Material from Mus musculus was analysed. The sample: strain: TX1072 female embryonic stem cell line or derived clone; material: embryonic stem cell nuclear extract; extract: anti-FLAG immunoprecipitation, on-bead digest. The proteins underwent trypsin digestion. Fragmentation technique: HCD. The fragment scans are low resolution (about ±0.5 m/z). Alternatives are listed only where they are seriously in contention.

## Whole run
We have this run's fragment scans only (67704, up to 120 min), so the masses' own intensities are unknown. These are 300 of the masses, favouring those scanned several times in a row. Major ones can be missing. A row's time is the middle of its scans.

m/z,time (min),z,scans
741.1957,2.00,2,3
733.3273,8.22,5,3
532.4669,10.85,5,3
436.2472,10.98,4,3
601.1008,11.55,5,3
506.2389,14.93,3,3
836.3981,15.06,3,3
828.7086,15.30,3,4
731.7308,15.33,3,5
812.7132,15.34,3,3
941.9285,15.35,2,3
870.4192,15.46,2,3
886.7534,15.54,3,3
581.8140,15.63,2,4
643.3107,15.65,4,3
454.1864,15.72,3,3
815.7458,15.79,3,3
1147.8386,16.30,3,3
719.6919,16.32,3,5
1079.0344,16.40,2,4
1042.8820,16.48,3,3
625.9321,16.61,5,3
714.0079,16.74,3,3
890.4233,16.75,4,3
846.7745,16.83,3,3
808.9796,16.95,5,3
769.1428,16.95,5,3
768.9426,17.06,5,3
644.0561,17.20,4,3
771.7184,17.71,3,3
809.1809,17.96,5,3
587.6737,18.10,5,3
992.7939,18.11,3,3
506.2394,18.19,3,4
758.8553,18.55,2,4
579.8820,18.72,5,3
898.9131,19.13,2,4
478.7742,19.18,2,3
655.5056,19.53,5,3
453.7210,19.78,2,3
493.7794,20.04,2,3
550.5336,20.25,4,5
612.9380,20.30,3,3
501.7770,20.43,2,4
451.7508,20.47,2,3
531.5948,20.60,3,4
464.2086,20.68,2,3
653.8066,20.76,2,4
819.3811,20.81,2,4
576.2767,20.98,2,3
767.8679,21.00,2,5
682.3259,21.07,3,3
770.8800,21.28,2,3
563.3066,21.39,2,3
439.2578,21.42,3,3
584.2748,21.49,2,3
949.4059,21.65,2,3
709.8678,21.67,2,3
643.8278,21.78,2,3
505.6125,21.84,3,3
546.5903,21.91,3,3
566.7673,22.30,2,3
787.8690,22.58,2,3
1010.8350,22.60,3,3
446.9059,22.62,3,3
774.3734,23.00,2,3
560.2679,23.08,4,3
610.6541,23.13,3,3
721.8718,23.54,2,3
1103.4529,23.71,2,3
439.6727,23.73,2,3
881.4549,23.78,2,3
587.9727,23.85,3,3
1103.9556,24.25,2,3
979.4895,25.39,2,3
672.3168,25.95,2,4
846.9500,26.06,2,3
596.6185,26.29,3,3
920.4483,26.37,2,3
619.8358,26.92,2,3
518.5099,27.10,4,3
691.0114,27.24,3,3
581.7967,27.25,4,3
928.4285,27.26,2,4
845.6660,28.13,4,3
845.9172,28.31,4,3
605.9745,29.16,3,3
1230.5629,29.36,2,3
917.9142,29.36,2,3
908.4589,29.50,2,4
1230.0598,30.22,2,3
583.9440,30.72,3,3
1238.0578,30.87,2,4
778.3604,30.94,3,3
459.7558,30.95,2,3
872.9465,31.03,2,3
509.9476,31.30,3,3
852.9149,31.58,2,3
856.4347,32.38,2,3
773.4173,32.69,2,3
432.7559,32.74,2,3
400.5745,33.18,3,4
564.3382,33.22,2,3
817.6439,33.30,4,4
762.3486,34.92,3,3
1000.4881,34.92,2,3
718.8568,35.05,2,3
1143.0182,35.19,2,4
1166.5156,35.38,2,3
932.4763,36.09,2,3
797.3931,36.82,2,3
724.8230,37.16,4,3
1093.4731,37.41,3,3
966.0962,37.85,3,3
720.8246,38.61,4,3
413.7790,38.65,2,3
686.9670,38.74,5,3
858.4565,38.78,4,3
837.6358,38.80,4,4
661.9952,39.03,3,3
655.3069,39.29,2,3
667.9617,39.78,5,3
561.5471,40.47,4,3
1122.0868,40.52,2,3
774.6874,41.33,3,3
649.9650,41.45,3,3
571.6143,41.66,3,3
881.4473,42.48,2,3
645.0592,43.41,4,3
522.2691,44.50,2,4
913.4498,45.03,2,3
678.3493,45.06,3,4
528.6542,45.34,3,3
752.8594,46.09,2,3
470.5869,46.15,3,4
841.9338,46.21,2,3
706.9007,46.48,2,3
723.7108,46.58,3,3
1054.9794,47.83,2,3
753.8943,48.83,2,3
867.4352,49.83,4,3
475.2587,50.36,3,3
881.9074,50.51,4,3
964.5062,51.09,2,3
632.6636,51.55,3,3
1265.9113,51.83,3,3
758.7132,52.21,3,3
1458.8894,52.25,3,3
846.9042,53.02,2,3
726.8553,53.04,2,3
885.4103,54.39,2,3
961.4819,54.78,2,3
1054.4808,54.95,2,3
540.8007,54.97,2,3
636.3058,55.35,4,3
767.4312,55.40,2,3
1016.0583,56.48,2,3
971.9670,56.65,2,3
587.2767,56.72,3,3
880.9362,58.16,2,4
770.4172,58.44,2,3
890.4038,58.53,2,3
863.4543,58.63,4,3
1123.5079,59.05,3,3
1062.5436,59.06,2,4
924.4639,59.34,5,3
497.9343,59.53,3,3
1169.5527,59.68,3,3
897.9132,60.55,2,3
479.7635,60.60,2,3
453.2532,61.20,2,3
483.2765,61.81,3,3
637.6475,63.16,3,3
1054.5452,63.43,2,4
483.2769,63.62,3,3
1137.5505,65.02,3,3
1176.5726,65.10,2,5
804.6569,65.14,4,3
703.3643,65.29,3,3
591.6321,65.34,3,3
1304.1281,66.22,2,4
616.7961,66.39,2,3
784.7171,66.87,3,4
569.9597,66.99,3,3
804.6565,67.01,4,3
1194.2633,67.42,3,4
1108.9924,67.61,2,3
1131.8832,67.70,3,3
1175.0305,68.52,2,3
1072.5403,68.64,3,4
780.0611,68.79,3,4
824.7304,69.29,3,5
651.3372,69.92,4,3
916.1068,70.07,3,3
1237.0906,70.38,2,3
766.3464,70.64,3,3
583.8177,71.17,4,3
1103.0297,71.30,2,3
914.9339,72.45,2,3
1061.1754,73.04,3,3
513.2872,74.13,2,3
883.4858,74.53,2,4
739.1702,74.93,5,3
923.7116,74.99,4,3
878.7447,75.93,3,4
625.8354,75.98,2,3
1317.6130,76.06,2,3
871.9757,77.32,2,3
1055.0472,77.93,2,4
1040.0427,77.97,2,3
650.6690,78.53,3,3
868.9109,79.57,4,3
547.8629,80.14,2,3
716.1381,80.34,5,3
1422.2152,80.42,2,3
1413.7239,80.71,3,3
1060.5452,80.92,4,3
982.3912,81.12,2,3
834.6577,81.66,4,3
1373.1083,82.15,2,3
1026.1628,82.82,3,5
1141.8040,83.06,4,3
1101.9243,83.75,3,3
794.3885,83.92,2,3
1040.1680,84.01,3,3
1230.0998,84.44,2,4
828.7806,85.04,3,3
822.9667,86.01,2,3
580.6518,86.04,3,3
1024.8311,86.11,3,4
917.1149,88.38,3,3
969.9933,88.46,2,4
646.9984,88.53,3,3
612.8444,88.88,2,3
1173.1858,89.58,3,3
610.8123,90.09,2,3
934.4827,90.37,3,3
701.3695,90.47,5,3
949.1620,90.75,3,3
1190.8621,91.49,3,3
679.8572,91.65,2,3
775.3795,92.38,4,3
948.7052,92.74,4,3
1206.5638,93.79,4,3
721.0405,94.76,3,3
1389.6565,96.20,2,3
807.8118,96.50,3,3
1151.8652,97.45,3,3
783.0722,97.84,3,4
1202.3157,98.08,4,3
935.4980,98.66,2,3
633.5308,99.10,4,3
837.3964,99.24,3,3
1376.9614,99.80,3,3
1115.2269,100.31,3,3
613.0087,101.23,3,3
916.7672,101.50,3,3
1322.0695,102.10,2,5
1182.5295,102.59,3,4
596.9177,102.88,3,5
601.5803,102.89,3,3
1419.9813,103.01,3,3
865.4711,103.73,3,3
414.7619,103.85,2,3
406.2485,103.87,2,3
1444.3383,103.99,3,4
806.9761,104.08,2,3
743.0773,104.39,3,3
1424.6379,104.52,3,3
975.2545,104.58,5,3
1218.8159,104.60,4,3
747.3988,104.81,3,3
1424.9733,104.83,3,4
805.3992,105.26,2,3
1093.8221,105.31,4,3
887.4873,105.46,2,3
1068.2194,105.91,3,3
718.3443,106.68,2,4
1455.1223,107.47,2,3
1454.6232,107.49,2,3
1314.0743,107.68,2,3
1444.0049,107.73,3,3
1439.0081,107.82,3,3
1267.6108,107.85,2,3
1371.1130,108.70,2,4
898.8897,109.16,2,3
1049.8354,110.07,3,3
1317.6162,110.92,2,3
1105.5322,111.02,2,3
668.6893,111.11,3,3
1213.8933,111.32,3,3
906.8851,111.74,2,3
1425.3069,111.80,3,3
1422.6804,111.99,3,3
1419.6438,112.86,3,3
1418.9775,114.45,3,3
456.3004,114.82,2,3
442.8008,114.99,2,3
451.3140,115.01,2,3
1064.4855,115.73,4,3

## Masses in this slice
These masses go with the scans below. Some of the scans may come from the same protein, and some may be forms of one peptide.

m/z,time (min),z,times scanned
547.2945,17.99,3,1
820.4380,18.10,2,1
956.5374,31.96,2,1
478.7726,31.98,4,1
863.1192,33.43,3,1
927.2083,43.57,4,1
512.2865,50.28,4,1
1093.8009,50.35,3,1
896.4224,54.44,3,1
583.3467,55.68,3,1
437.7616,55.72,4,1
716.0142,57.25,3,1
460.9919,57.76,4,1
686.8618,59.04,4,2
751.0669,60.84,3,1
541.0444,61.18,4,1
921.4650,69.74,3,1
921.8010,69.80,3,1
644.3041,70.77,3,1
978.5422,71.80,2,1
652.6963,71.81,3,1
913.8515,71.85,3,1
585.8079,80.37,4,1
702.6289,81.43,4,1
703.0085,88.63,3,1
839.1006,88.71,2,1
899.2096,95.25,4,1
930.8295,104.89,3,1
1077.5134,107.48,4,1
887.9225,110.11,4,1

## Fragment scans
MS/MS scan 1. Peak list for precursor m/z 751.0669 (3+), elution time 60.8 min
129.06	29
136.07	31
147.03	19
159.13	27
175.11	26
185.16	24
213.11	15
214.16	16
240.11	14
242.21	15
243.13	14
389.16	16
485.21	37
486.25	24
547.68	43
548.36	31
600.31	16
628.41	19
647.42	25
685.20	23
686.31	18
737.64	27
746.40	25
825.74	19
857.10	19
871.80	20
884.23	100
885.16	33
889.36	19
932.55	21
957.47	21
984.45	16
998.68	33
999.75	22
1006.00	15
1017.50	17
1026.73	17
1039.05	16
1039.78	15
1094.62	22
Peptide candidates: {"VRQEQLELTLGRVEDFYR": "90%"}
Peaks accounted for:
136.07 imm Y
175.11 y1
485.21 y3
600.31 y4
628.41 y10(2+)
685.20 y11(2+)
884.23 b15(2+)
957.47 b16(2+)
984.45 y7
998.68 y16(2+)
1039.05 b17(2+)

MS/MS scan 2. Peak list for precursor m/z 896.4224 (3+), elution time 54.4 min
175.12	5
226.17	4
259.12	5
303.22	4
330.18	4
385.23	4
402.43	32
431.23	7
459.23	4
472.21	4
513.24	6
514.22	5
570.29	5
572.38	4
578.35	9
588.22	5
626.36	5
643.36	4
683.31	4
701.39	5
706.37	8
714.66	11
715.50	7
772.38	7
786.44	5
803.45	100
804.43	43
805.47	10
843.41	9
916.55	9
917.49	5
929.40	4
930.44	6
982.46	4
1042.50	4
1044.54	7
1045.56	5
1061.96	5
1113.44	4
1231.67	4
Peptide candidates: {"EAEEELAASGGQSPTGEQIPQFQQR": "99%"}
Peaks accounted for:
175.12 y1
303.22 y2
330.18 b3
402.43 y6(2+)
431.23 y3
459.23 b4
570.29 b5-H2O
578.35 y4
588.22 b5
683.31 b6-H2O
701.39 b6
706.37 y5
714.66 y12(2+)
772.38 b7
786.44 y6-NH3
803.45 y6
804.43 y6 13C
843.41 b8
916.55 y7
917.49 y7 13C
930.44 b9
982.46 b20-H2O(2+)

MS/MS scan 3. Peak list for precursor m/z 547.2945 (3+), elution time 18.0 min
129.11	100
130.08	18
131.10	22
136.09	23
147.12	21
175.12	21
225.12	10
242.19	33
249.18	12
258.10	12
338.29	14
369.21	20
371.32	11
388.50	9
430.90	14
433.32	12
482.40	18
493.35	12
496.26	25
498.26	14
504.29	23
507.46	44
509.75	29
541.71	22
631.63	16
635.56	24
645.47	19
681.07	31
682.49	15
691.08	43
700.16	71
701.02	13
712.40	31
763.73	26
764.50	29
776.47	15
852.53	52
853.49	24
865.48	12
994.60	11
Peptide candidates: {"LKEFQESFKNIEK": "99%"}
Peaks accounted for:
129.11 y1-H2O
147.12 y1
225.12 b2-NH3
242.19 b2
258.10 y2-H2O
371.32 b3
388.50 b6(2+)
433.32 y7(2+)
496.26 b8-H2O(2+)
498.26 y8(2+)
509.75 y12(3+)
631.63 y5
635.56 y10(2+)
691.08 y11-H2O(2+)
700.16 y11(2+)
763.73 y12(2+)
865.48 y7
994.60 y8

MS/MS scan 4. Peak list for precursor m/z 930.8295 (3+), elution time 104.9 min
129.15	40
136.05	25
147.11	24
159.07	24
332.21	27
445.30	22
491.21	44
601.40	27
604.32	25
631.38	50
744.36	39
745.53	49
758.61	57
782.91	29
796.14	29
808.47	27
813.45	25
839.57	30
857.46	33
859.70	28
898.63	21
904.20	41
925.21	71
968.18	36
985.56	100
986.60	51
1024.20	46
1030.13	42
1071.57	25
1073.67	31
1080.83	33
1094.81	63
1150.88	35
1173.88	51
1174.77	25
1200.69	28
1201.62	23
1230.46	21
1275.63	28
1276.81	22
Peptide candidates: {"[Gln->pyro-Glu]-QIEHLKDLISDWESKGALLGEINAK": "99%"}
Peaks accounted for:
129.15 y1-H2O
147.11 y1
159.07 imm W
332.21 y3
445.30 y4
491.21 b4
604.32 b5
631.38 y6
744.36 y7
758.61 y14(2+)
782.91 b21(3+)
796.14 b13(2+)
813.45 y22(3+)
839.57 b14(2+)
857.46 y8
859.70 y16(2+)
925.21 precursor-H2O(3+)
985.56 y10
986.60 y10 13C
1024.20 b18(2+)
1030.13 y19(2+)
1071.57 b19-H2O(2+)
1073.67 b9
1080.83 b19(2+)
1150.88 y21(2+)
1173.88 b21(2+)
1200.69 y12
1201.62 y12 13C
1230.46 b22(2+)
1275.63 b11
1276.81 b11 13C

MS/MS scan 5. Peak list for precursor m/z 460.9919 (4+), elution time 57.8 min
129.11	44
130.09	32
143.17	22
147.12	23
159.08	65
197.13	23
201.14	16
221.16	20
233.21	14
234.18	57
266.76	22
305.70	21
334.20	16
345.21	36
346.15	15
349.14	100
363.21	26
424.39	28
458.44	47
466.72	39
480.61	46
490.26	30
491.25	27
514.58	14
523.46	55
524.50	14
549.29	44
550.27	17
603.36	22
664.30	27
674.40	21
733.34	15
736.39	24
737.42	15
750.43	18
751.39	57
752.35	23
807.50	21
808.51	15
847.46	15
Peptide candidates: {"QIEHLKDLISDWESK": "99%"}
Peaks accounted for:
129.11 y1-H2O
147.12 y1
159.08 imm W
234.18 y2
345.21 y3-H2O
363.21 y3
490.26 b4-H2O
549.29 y4
550.27 y4 13C
603.36 b5-H2O
664.30 y5
733.34 y6-H2O
751.39 y6
752.35 y6 13C

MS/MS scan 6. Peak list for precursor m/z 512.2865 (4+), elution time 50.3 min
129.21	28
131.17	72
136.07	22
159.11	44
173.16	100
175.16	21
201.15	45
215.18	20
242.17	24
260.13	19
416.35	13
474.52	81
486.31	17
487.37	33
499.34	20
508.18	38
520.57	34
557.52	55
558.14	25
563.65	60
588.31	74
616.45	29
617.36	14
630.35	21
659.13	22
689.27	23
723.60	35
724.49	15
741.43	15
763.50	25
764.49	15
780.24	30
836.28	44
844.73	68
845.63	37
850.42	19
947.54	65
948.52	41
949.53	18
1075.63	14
Peptide candidates: {"SATVELEKLQPSFEALKR": "99%"}
Peaks accounted for:
131.17 a2
159.11 b2
175.16 y1
242.17 b3-H2O
260.13 b3
416.35 y3
474.52 y8(2+)
486.31 b9(2+)
487.37 y4
508.18 precursor-H2O(4+)
520.57 y13(3+)
563.65 y14(3+)
616.45 y5
617.36 y5 13C
630.35 y16(3+)
659.13 y11(2+)
723.60 y12(2+)
763.50 y6
764.49 y6 13C
780.24 y13(2+) or b14(2+)
844.73 y14(2+)
850.42 y7
947.54 y8
948.52 y8 13C
1075.63 y9

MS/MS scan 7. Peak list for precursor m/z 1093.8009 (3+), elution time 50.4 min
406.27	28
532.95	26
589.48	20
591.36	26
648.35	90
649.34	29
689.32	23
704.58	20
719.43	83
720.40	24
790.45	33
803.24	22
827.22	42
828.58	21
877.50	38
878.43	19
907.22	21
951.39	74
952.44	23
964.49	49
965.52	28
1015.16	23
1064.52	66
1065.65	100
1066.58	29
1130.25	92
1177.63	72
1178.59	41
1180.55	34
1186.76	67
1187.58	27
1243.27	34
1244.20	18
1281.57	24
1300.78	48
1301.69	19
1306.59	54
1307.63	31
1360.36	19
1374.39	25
Peptide candidates: {"RGSDASDFDLLETQSACSDTSESSAAGGQGSSR": "90%"}
Peaks accounted for:
406.27 y4
532.95 b10(2+)
589.48 b11(2+)
591.36 y6
648.35 y7
649.34 y7 13C
689.32 b7
704.58 b13(2+)
719.43 y8
720.40 y8 13C
790.45 y9
877.50 y10
878.43 y10 13C
951.39 b9
952.44 b9 13C
964.49 y11
965.52 y11 13C
1064.52 b10
1177.63 b11
1178.59 b11 13C
1180.55 y13
1281.57 y14
1306.59 b12
1307.63 b12 13C

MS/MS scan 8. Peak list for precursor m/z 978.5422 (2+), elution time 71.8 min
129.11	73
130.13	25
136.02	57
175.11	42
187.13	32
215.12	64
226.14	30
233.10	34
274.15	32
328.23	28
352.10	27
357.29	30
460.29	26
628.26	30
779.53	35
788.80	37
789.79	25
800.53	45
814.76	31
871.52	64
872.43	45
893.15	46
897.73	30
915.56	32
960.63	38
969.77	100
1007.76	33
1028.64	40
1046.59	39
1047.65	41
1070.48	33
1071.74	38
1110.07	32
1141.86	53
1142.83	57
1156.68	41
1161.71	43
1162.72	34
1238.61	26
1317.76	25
Peptide candidates: {"TLLAGDTQKLDNLLGEVR": "99%"}
Peaks accounted for:
175.11 y1
187.13 a2
215.12 b2
274.15 y2
328.23 b3
460.29 y4
779.53 y14(2+)
800.53 y7
871.52 y16(2+)
915.56 y8
969.77 precursor-H2O(2+)
1028.64 y9
1156.68 y10

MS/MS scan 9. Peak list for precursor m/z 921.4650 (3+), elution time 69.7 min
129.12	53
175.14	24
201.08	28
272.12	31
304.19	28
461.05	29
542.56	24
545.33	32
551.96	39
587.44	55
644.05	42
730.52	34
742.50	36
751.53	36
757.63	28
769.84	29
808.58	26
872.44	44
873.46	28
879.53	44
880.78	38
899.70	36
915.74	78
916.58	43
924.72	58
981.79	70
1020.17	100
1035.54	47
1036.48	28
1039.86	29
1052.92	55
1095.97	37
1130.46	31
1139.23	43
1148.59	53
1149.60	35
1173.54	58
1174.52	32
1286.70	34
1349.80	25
Peptide candidates: {"FRGALPDDTEALQSLIDTHKEFMK": "90%"}
Peaks accounted for:
129.12 y1-H2O
304.19 b2
461.05 y7(2+)
545.33 b5
551.96 b10(2+)
587.44 b11(2+)
644.05 b12(2+)
742.50 b14-H2O(2+)
751.53 b14(2+)
872.44 b8
873.46 b8 13C
915.74 precursor-H2O(3+)
1035.54 y8
1036.48 y8 13C
1148.59 y9
1149.60 y9 13C
1173.54 b11
1174.52 b11 13C
1286.70 b12

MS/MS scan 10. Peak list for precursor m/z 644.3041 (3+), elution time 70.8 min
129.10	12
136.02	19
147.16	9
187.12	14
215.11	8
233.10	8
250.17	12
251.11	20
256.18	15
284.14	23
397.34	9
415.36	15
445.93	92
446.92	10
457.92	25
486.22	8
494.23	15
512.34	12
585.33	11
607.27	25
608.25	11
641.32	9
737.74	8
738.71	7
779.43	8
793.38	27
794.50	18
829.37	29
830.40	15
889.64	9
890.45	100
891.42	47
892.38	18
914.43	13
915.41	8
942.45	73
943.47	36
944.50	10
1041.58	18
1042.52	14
Peptide candidates: {"YQGHVEDLVPWIDECK": "99%"}
Peaks accounted for:
129.10 y1-H2O
136.02 imm Y
147.16 y1
233.10 y2-NH3
250.17 y2
397.34 y6(2+)
415.36 b7(2+)
445.93 y7(2+)
486.22 b4
494.23 y4
512.34 b9-H2O(2+)
585.33 b5
607.27 y5
608.25 y5 13C
793.38 y6
829.37 b7
830.40 b7 13C
890.45 y7
891.42 y7 13C
942.45 b8
943.47 b8 13C
1041.58 b9
1042.52 b9 13C

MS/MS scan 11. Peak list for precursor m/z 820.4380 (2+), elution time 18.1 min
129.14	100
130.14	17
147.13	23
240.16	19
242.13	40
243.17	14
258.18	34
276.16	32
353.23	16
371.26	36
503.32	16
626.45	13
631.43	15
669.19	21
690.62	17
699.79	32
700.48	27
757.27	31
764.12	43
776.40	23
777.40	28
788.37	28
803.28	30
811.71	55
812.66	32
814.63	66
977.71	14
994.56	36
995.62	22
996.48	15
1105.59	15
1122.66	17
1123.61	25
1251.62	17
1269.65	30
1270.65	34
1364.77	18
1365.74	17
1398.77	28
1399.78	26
The same neutral mass as scan 3, at another charge and at about the same time. Recurring here: that scan's b2, b3, y1, y5, y8, y11(2+) and y12(2+).
Peptide candidates: {"LKEFQESFKNIEK": "99%"}
Peaks accounted for:
129.14 y1-H2O
147.13 y1
242.13 b2
258.18 y2-H2O
276.16 y2
353.23 b3-H2O
371.26 b3
503.32 y4
626.45 b10(2+) or y10-H2O(2+)
631.43 y5
699.79 y11(2+)
764.12 y12(2+)
811.71 precursor-H2O(2+)
994.56 y8
995.62 y8 13C
1105.59 y9-NH3
1122.66 y9
1251.62 b10
1269.65 y10
1364.77 b11
1365.74 b11 13C
1398.77 y11
1399.78 y11 13C

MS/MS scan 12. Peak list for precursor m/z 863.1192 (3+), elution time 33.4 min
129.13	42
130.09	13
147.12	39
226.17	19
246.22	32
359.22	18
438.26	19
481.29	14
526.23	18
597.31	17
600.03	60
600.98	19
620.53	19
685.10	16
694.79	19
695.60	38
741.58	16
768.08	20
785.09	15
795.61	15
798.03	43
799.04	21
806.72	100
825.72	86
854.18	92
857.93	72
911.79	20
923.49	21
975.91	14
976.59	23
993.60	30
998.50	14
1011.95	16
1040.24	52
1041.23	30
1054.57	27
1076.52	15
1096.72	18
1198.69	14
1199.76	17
Peptide candidates: {"IGPQLKELNPEEGKMVEEKYQK": "99%"}
Peaks accounted for:
129.13 y1-H2O
147.12 y1
438.26 y3
481.29 a5
620.53 y10(2+)
685.10 y11(2+)
798.03 y13(2+)
806.72 y20(3+)
825.72 y21(3+)
911.79 y15(2+)
923.49 y7
975.91 y16(2+)
993.60 b9
1011.95 b18(2+)
1040.24 y17(2+)
1054.57 y8
1096.72 y18(2+)

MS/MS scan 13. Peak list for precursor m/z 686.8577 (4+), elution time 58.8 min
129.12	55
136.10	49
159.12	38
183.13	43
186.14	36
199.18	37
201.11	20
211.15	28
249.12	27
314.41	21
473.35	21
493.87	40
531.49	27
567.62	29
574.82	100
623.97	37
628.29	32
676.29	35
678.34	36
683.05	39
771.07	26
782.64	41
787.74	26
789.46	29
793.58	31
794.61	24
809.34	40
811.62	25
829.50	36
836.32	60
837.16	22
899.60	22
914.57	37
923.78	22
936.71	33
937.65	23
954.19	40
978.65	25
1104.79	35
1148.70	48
Peptide candidates: {"GGSSPEALNSLLKRQGSFSEDVISHK via the M+1 peak": "85%"}
Peaks accounted for:
129.12 y1-H2O
186.14 y3(2+)
531.49 y9(2+)
574.82 y10(2+)
628.29 b13(2+)
789.46 b16-H2O(2+)
809.34 y14(2+)
914.57 y8
1148.70 y10

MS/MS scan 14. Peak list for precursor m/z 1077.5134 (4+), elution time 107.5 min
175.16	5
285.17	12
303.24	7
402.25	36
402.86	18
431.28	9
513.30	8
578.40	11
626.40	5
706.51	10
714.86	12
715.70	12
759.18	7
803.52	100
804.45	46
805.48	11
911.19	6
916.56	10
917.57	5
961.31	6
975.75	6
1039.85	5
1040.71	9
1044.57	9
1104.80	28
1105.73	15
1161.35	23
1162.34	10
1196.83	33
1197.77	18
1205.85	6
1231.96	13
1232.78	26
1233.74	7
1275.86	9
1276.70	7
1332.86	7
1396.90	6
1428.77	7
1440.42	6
Against scan 2, this peptide measures about 1619.78 Da heavier. The peaks in common include that scan's y2, y3, y4, y5, y6, y6(2+), y7 and y12(2+).
Peptide candidates: {"FHSTYEELTGWLREAEEELAASGGQSPTGEQIPQFQQR": "99%"}
Peaks accounted for:
175.16 y1
285.17 b2
303.24 y2
402.25 y6(2+)
431.28 y3
578.40 y4
706.51 y5
714.86 y12(2+)
803.52 y6
804.45 y6 13C
911.19 b15(2+)
916.56 y7
917.57 y7 13C
975.75 b16(2+)
1044.57 y8
1104.80 b18(2+)
1161.35 b19(2+)
1196.83 b20(2+)
1231.96 b21(2+)
1275.86 b22(2+)
1332.86 b24(2+)
1396.90 b25(2+)
1428.77 y12
1440.42 b26(2+)

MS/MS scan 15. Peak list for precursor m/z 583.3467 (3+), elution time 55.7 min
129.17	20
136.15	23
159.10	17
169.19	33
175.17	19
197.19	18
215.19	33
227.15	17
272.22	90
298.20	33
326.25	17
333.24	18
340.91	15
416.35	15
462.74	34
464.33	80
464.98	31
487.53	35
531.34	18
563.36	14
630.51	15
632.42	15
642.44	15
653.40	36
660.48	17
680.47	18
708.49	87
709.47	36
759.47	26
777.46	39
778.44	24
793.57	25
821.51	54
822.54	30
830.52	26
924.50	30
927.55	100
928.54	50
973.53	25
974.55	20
Peptide candidates: {"LRMPPLIPAEVDKIR": "99%"}
Peaks accounted for:
175.17 y1
298.20 b5(2+)
416.35 y3
464.33 y8(2+)
531.34 y4
630.51 y5
680.47 a6
708.49 b6
709.47 b6 13C
759.47 y6
821.51 b7
822.54 b7 13C
830.52 y7
927.55 y8
928.54 y8 13C

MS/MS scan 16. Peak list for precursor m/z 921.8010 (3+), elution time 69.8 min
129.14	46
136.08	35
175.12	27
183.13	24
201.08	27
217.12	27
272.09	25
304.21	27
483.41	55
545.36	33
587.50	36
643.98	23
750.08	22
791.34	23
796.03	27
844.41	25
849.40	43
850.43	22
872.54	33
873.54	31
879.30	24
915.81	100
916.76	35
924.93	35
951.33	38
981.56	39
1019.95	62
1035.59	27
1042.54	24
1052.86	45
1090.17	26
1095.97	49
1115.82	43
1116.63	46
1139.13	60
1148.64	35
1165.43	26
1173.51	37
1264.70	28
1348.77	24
Peptide candidates: {"FRGALPDDTEALQSLIDTHKEFMK via the M+1 peak": "90%"}
Peaks accounted for:
129.14 y1-H2O
217.12 b4(2+)
304.21 b2
545.36 b5
587.50 b11(2+)
643.98 b12(2+)
844.41 a8
872.54 b8 or y23(3+)
915.81 precursor-H2O(3+)
1035.59 y8
1148.64 y9
1173.51 b11
1348.77 y11

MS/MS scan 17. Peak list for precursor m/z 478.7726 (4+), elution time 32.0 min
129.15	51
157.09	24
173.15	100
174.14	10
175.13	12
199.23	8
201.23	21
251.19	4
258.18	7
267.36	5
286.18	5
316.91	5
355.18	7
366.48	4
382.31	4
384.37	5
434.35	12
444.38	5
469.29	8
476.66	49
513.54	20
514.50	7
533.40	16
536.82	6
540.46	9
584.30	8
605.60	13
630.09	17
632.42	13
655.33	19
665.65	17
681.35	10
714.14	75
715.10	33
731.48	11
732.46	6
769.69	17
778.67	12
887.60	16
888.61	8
Peptide candidates: {"TVGVEPAADGKGVVVVMKR": "99%"}
Peaks accounted for:
157.09 y1-H2O
173.15 a2
175.13 y1
201.23 b2
258.18 b3
267.36 y4(2+)
286.18 y2-NH3
316.91 y5(2+)
366.48 y6(2+)
434.35 y3
444.38 y8(2+)
469.29 b5-NH3
476.66 y14(3+)
513.54 b11(2+)
533.40 y4
536.82 y10(2+)
630.09 y12(2+)
632.42 y5
665.65 y13(2+)
681.35 b15-H2O(2+)
714.14 y14(2+)
731.48 y6
732.46 y6 13C
769.69 y15-H2O(2+)
778.67 y15(2+)
887.60 y8
888.61 y8 13C

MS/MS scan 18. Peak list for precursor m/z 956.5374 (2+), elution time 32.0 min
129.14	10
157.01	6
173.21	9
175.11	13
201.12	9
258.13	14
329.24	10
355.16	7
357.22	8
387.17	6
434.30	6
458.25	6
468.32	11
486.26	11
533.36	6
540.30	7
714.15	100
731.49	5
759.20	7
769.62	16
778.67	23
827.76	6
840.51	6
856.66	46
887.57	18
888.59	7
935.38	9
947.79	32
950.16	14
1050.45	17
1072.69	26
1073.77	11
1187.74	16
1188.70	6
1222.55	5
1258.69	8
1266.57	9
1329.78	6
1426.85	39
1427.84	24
Same neutral mass as scan 17, at another charge and at about the same time. Shared peaks include scan 17's b3, y1, y3, y4, y6, y8, y14(2+) and y15(2+).
Peptide candidates: {"TVGVEPAADGKGVVVVMKR": "99%"}
Peaks accounted for:
157.01 y1-H2O
173.21 a2
175.11 y1
201.12 b2
258.13 b3
329.24 a4
357.22 b4
434.30 y3
458.25 a5
468.32 b5-H2O
486.26 b5
533.36 y4
714.15 y14(2+)
731.49 y6
769.62 y15-H2O(2+)
778.67 y15(2+)
840.51 b9
856.66 y17(2+)
887.57 y8
888.59 y8 13C
947.79 precursor-H2O(2+)
1072.69 y10
1073.77 y10 13C
1187.74 y11
1188.70 y11 13C
1258.69 y12
1329.78 y13
1426.85 y14
1427.84 y14 13C

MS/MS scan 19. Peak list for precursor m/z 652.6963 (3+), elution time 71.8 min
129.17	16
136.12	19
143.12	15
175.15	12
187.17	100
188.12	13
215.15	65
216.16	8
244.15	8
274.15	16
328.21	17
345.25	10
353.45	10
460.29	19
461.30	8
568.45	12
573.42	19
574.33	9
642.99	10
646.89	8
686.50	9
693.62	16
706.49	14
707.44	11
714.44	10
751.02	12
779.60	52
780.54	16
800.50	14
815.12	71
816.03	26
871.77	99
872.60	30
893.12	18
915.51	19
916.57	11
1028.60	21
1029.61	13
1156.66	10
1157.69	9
Same neutral mass as scan 8, at another charge and at about the same time. Recurring here: that scan's y1, y2, y4, y7, y8, y9, y14(2+) and y16(2+).
Peptide candidates: {"TLLAGDTQKLDNLLGEVR": "99%"}
Peaks accounted for:
175.15 y1
187.17 a2
215.15 b2
274.15 y2
328.21 b3
460.29 y4
461.30 y4 13C
573.42 y5
574.33 y5 13C
642.99 y11(2+)
646.89 precursor-H2O(3+)
686.50 y6
693.62 y12(2+)
751.02 y13(2+)
779.60 y14(2+)
800.50 y7
815.12 y15(2+)
871.77 y16(2+)
915.51 y8
916.57 y8 13C
1028.60 y9
1029.61 y9 13C
1156.66 y10 or b11

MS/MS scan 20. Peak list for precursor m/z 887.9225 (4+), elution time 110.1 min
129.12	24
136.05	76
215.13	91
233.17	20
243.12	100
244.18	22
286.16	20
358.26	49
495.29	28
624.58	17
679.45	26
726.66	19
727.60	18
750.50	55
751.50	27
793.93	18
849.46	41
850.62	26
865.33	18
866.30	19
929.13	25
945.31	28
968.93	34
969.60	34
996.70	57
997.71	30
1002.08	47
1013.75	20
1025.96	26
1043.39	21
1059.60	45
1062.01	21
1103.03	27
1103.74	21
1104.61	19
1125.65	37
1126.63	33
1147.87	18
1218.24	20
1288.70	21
Peptide candidates: {"LEMTAVADIFDRDGDGYIDYYEFVAALHPNK": "99%"}
Peaks accounted for:
129.12 y1-H2O
136.05 imm Y
215.13 a2
243.12 b2
358.26 y3
495.29 y4
679.45 y6
726.66 y12(2+)
750.50 y7
751.50 y7 13C
849.46 y8
850.62 y8 13C
945.31 y24(3+)
968.93 y25(3+)
996.70 y9
997.71 y9 13C
1002.08 y26(3+)
1059.60 y28(3+)
1103.03 y29(3+)
1125.65 y10
1126.63 y10 13C
1288.70 y11

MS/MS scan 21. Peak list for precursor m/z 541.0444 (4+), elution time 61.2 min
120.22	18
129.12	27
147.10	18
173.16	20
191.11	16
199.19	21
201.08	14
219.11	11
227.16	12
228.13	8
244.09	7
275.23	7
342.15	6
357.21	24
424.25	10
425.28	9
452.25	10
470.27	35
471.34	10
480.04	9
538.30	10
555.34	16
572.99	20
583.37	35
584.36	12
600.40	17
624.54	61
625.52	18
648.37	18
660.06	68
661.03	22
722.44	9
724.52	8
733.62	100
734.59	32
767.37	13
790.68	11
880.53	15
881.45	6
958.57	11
Peptide candidates: {"ILGADLIFACGETEKPEVKK": "99%"}
Peaks accounted for:
120.22 imm F
129.12 y1-H2O
147.10 y1
199.19 a2
227.16 b2
275.23 y2
357.21 y3-NH3
452.25 b5-H2O
470.27 b5
471.34 b5 13C
480.04 y8(2+)
555.34 a6
572.99 y10(2+)
583.37 b6
584.36 b6 13C
600.40 y5
624.54 y11(2+)
660.06 y12(2+)
724.52 y13-H2O(2+)
733.62 y13(2+)
958.57 y8

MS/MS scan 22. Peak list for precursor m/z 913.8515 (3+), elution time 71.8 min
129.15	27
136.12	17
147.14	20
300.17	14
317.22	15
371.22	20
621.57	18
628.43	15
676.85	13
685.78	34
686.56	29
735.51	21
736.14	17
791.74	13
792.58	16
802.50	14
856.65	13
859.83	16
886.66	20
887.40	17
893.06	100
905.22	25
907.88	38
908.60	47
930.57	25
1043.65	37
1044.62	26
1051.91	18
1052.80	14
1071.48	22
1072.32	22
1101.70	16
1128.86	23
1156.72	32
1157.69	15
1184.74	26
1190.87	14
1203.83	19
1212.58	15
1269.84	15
Peptide candidates: {"NGQALLKQTTGEEVLLIQEKLDGIK via the M+1 peak": "99%"}
Peaks accounted for:
129.15 y1-H2O
147.14 y1
300.17 b3
317.22 y3
371.22 b4
621.57 b12(2+)
676.85 b13-H2O(2+)
685.78 b13(2+)
735.51 b14(2+)
802.50 y7
856.65 y23(3+)
893.06 y16(2+)
905.22 b17(2+)
907.88 precursor-H2O(3+)
930.57 y8
1043.65 y9
1044.62 y9 13C
1071.48 y19(2+)
1156.72 y10
1157.69 y10 13C
1184.74 y21(2+)
1269.84 y11

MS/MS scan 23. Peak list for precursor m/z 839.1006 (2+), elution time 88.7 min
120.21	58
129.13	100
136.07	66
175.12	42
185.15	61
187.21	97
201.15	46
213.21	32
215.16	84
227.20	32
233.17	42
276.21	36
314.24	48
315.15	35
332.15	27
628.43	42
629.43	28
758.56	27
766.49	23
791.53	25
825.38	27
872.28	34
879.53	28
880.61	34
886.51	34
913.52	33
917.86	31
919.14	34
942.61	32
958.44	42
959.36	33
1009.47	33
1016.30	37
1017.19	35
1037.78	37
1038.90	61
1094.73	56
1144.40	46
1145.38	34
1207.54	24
Peptide candidates: none found

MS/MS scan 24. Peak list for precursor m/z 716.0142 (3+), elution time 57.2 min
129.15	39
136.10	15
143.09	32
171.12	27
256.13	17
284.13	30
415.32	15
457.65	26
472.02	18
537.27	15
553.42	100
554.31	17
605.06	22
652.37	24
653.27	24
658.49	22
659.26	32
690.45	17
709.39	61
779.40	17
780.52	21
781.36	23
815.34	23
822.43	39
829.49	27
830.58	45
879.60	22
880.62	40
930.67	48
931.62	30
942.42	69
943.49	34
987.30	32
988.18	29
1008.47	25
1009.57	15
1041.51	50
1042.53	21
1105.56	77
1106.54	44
Against scan 10, this peptide measures about 215.13 Da heavier. The peaks in common include that scan's b7, b7(2+), b8 and b9. Moved by the same mass, divided by the ion's charge: that scan's y4 to 709.39 (y6 here), y5 to 822.43 (y7 here), y6 to 1008.47 (y8 here), y7 to 1105.56 (y9 here), y7(2+) to 553.42 (y9(2+) here).
Peptide candidates: {"YQGHVEDLVPWIDECKSK": "90%"}
Peaks accounted for:
129.15 y1-H2O
136.10 imm Y
415.32 b7(2+)
472.02 b8(2+)
553.42 y9(2+)
659.26 y11(2+)
709.39 y6
781.36 y13(2+)
822.43 y7
829.49 b7
942.42 b8
943.49 b8 13C
1008.47 y8
1009.57 y8 13C
1041.51 b9
1042.53 b9 13C
1105.56 y9
1106.54 y9 13C

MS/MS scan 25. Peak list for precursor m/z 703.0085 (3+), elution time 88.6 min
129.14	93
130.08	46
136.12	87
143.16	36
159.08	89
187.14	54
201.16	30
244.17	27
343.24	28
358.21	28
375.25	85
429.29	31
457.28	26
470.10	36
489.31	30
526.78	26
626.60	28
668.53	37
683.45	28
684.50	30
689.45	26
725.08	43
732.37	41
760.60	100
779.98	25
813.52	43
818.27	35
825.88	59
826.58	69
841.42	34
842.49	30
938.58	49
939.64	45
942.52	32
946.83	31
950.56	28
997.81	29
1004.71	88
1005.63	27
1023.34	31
Peptide candidates: {"VGGGWMALDEFLVKNDPCR": "90%"}
Peaks accounted for:
129.14 a2
159.08 imm W
358.21 y3-NH3
375.25 y3
457.28 b5
668.53 y11(2+)
725.08 y12(2+)
732.37 y6
760.60 y13(2+)
825.88 y14(2+)
1004.71 y18(2+)

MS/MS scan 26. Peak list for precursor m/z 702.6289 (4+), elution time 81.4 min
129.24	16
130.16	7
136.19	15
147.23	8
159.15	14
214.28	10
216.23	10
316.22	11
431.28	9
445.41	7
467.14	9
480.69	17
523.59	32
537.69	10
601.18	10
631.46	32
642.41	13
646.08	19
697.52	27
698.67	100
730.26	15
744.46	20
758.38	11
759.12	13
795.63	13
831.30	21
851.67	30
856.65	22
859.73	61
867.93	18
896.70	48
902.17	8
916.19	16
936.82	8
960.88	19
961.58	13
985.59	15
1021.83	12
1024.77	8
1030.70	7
Compared with scan 4, this peptide measures about 17.02 Da heavier. Recurring here: scan 4's y1, y4, y6, y7, y10, y14(2+) and y16(2+).
Peptide candidates: {"QIEHLKDLISDWESKGALLGEINAK": "90%"}
Peaks accounted for:
129.24 y1-H2O
147.23 y1
159.15 imm W
214.28 a2
316.22 y6(2+)
445.41 y4
601.18 y12(2+)
631.46 y6
744.46 y7
758.38 y14(2+)
795.63 b13-H2O(2+)
859.73 y16(2+)
916.19 y17(2+)
985.59 y10

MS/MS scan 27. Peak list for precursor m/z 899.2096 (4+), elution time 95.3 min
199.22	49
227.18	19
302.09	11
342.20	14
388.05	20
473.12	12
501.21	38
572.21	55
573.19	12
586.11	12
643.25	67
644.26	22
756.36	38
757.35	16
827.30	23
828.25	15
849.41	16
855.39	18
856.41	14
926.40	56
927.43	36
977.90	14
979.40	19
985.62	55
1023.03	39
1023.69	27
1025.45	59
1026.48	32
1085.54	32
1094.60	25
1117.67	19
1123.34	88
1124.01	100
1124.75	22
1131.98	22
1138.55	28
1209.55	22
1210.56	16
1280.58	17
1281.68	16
Peptide candidates: {"LIDWLEDAESHLDSELEISNDPDKIKLQLSK": "60%"}
Peaks accounted for:
199.22 a2
227.18 b2
342.20 b3
643.25 y11(2+)
985.62 y17(2+)
1023.03 y27(3+)
1085.54 b9
1123.34 y29(3+)

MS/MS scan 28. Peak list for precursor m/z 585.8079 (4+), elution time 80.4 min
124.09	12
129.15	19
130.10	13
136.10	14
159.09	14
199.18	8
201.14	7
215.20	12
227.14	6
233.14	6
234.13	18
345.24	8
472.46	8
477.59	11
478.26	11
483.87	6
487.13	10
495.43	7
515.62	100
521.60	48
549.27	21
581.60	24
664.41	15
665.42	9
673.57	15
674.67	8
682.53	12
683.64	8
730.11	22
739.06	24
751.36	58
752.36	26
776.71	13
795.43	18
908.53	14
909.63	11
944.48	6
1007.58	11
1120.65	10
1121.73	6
Compared with scan 5, this peptide measures about 499.26 Da heavier. The peaks in common include that scan's y2, y4, y5 and y6.
Peptide candidates: {"ELEKQIEHLKDLISDWESK": "90%"}
Peaks accounted for:
129.15 y1-H2O
159.09 imm W
215.20 a2
234.13 y2
345.24 y3-H2O
549.27 y4
581.60 precursor-H2O(4+)
664.41 y5
665.42 y5 13C
673.57 b11-H2O(2+)
682.53 b11(2+)
730.11 b12-H2O(2+)
739.06 b12(2+)
751.36 y6
752.36 y6 13C
795.43 b13(2+)
1007.58 b8
1120.65 b9
1121.73 b9 13C

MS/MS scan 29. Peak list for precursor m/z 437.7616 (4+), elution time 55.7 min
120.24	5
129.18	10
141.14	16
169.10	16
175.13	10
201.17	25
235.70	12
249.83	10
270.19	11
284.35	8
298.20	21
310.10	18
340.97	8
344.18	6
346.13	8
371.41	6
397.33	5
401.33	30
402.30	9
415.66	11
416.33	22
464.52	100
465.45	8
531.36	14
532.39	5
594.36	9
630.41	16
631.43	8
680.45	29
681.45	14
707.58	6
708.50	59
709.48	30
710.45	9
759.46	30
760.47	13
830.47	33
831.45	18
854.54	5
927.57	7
The same neutral mass as scan 15, in a different charge state and at about the same time. Recurring here: scan 15's y1, y3, y4, y5, y6, y7, y8 and y8(2+).
Peptide candidates: {"LRMPPLIPAEVDKIR": "99%"}
Peaks accounted for:
175.13 y1
201.17 b3(2+)
249.83 b4(2+)
270.19 b2
298.20 b5(2+)
310.10 y8(3+)
401.33 b3
402.30 b3 13C
415.66 y7(2+)
416.33 y3
464.52 y8(2+)
531.36 y4
532.39 y4 13C
630.41 y5
631.43 y5 13C
680.45 a6
708.50 b6
709.48 b6 13C
759.46 y6
760.47 y6 13C
830.47 y7
831.45 y7 13C
927.57 y8

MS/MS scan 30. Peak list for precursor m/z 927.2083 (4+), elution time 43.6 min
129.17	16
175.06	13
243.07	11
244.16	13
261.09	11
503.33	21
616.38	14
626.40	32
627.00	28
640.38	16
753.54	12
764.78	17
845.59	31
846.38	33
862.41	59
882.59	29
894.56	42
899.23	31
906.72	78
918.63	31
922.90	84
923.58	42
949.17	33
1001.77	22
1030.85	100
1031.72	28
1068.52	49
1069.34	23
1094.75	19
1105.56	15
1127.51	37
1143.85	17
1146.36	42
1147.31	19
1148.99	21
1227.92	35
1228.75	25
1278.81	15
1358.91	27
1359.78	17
Peptide candidates: {"MENQLSASKPTGGLPETAREQLDTHMELHSQLR via the M+1 peak": "80%", "MEN[Deamidated]QLSASKPTGGLPETAREQLDTHMELHSQLR": "5%"}
A deamidated peptide is hard to tell from a heavier isotope of the unmodified one.
Peaks accounted for under the best match:
175.06 y1
243.07 b2-H2O
261.09 b2
503.33 y4 or b4
616.38 b5
626.40 y10(2+)
640.38 y5
753.54 y6
764.78 y19(3+)
862.41 b17-H2O(2+)
882.59 y7
922.90 precursor-H2O(4+)
949.17 y25(3+)
1001.77 y27(3+)
1030.85 y28(3+)
1146.36 y19(2+)
1148.99 y31(3+)
1227.92 b23(2+)
1358.91 y24(2+)

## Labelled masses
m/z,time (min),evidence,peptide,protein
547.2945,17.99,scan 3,LKEFQESFKNIEK,Macf1
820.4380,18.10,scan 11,LKEFQESFKNIEK,Macf1
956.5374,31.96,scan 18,TVGVEPAADGKGVVVVMKR,Rpl28
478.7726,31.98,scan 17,TVGVEPAADGKGVVVVMKR,Rpl28
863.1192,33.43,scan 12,IGPQLKELNPEEGKMVEEKYQK,Macf1
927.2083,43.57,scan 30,MENQLSASKPTGGLPETAREQLDTHMELHSQLR via the M+1 peak (uncertain),Macf1
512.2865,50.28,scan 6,SATVELEKLQPSFEALKR,Macf1
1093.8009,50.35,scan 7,RGSDASDFDLLETQSACSDTSESSAAGGQGSSR,Macf1
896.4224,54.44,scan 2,EAEEELAASGGQSPTGEQIPQFQQR,Macf1
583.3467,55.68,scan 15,LRMPPLIPAEVDKIR,Macf1
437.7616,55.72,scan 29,LRMPPLIPAEVDKIR,Macf1
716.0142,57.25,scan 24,YQGHVEDLVPWIDECKSK,Macf1
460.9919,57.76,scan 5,QIEHLKDLISDWESK,Macf1
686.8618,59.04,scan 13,GGSSPEALNSLLKRQGSFSEDVISHK via the M+1 peak,Macf1
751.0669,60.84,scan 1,VRQEQLELTLGRVEDFYR,Macf1
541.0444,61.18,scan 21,ILGADLIFACGETEKPEVKK,Macf1
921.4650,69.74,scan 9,FRGALPDDTEALQSLIDTHKEFMK,Macf1
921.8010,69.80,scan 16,FRGALPDDTEALQSLIDTHKEFMK via the M+1 peak,Macf1
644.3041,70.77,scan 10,YQGHVEDLVPWIDECK,Macf1
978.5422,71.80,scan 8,TLLAGDTQKLDNLLGEVR,Macf1
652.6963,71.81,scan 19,TLLAGDTQKLDNLLGEVR,Macf1
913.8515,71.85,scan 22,NGQALLKQTTGEEVLLIQEKLDGIK via the M+1 peak,Macf1
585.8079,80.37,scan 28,ELEKQIEHLKDLISDWESK,Macf1
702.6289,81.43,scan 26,QIEHLKDLISDWESKGALLGEINAK,Macf1
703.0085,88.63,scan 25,VGGGWMALDEFLVKNDPCR,Macf1 (or a close relative)
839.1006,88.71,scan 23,not assigned,-
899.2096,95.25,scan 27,LIDWLEDAESHLDSELEISNDPDKIKLQLSK (uncertain),"Macf1, if the peptide is right"
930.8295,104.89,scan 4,[Gln->pyro-Glu]-QIEHLKDLISDWESKGALLGEINAK,Macf1
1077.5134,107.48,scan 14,FHSTYEELTGWLREAEEELAASGGQSPTGEQIPQFQQR,Macf1
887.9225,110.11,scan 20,LEMTAVADIFDRDGDGYIDYYEFVAALHPNK,Macf1

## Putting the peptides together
- Scans 1, 2, 3, 4, 5, 6, 7, 8, 9, 10, 11, 12, 13, 14, 15, 16, 19, 20, 21, 22, 24, 25, 26, 28, 29 and 30: 21 peptides of Microtubule-actin cross-linking factor 1, isoforms 1/2/3/4 (Macf1, Q9QXZ0). These scans cover residues 3873-3898, 4323-4351, 4872-4889, 4976-4988, 5182-5199, 5475-5499, 5526-5563, 5802-5823, 5870-5884, 5892-5909, 6022-6041, 6307-6339, 6578-6595, 6750-6773, 7040-7070, 7137-7155 and 7294-7326 of its 7354 residues. 1 of the peptides could also come from a close relative. Scan 27 may belong here too.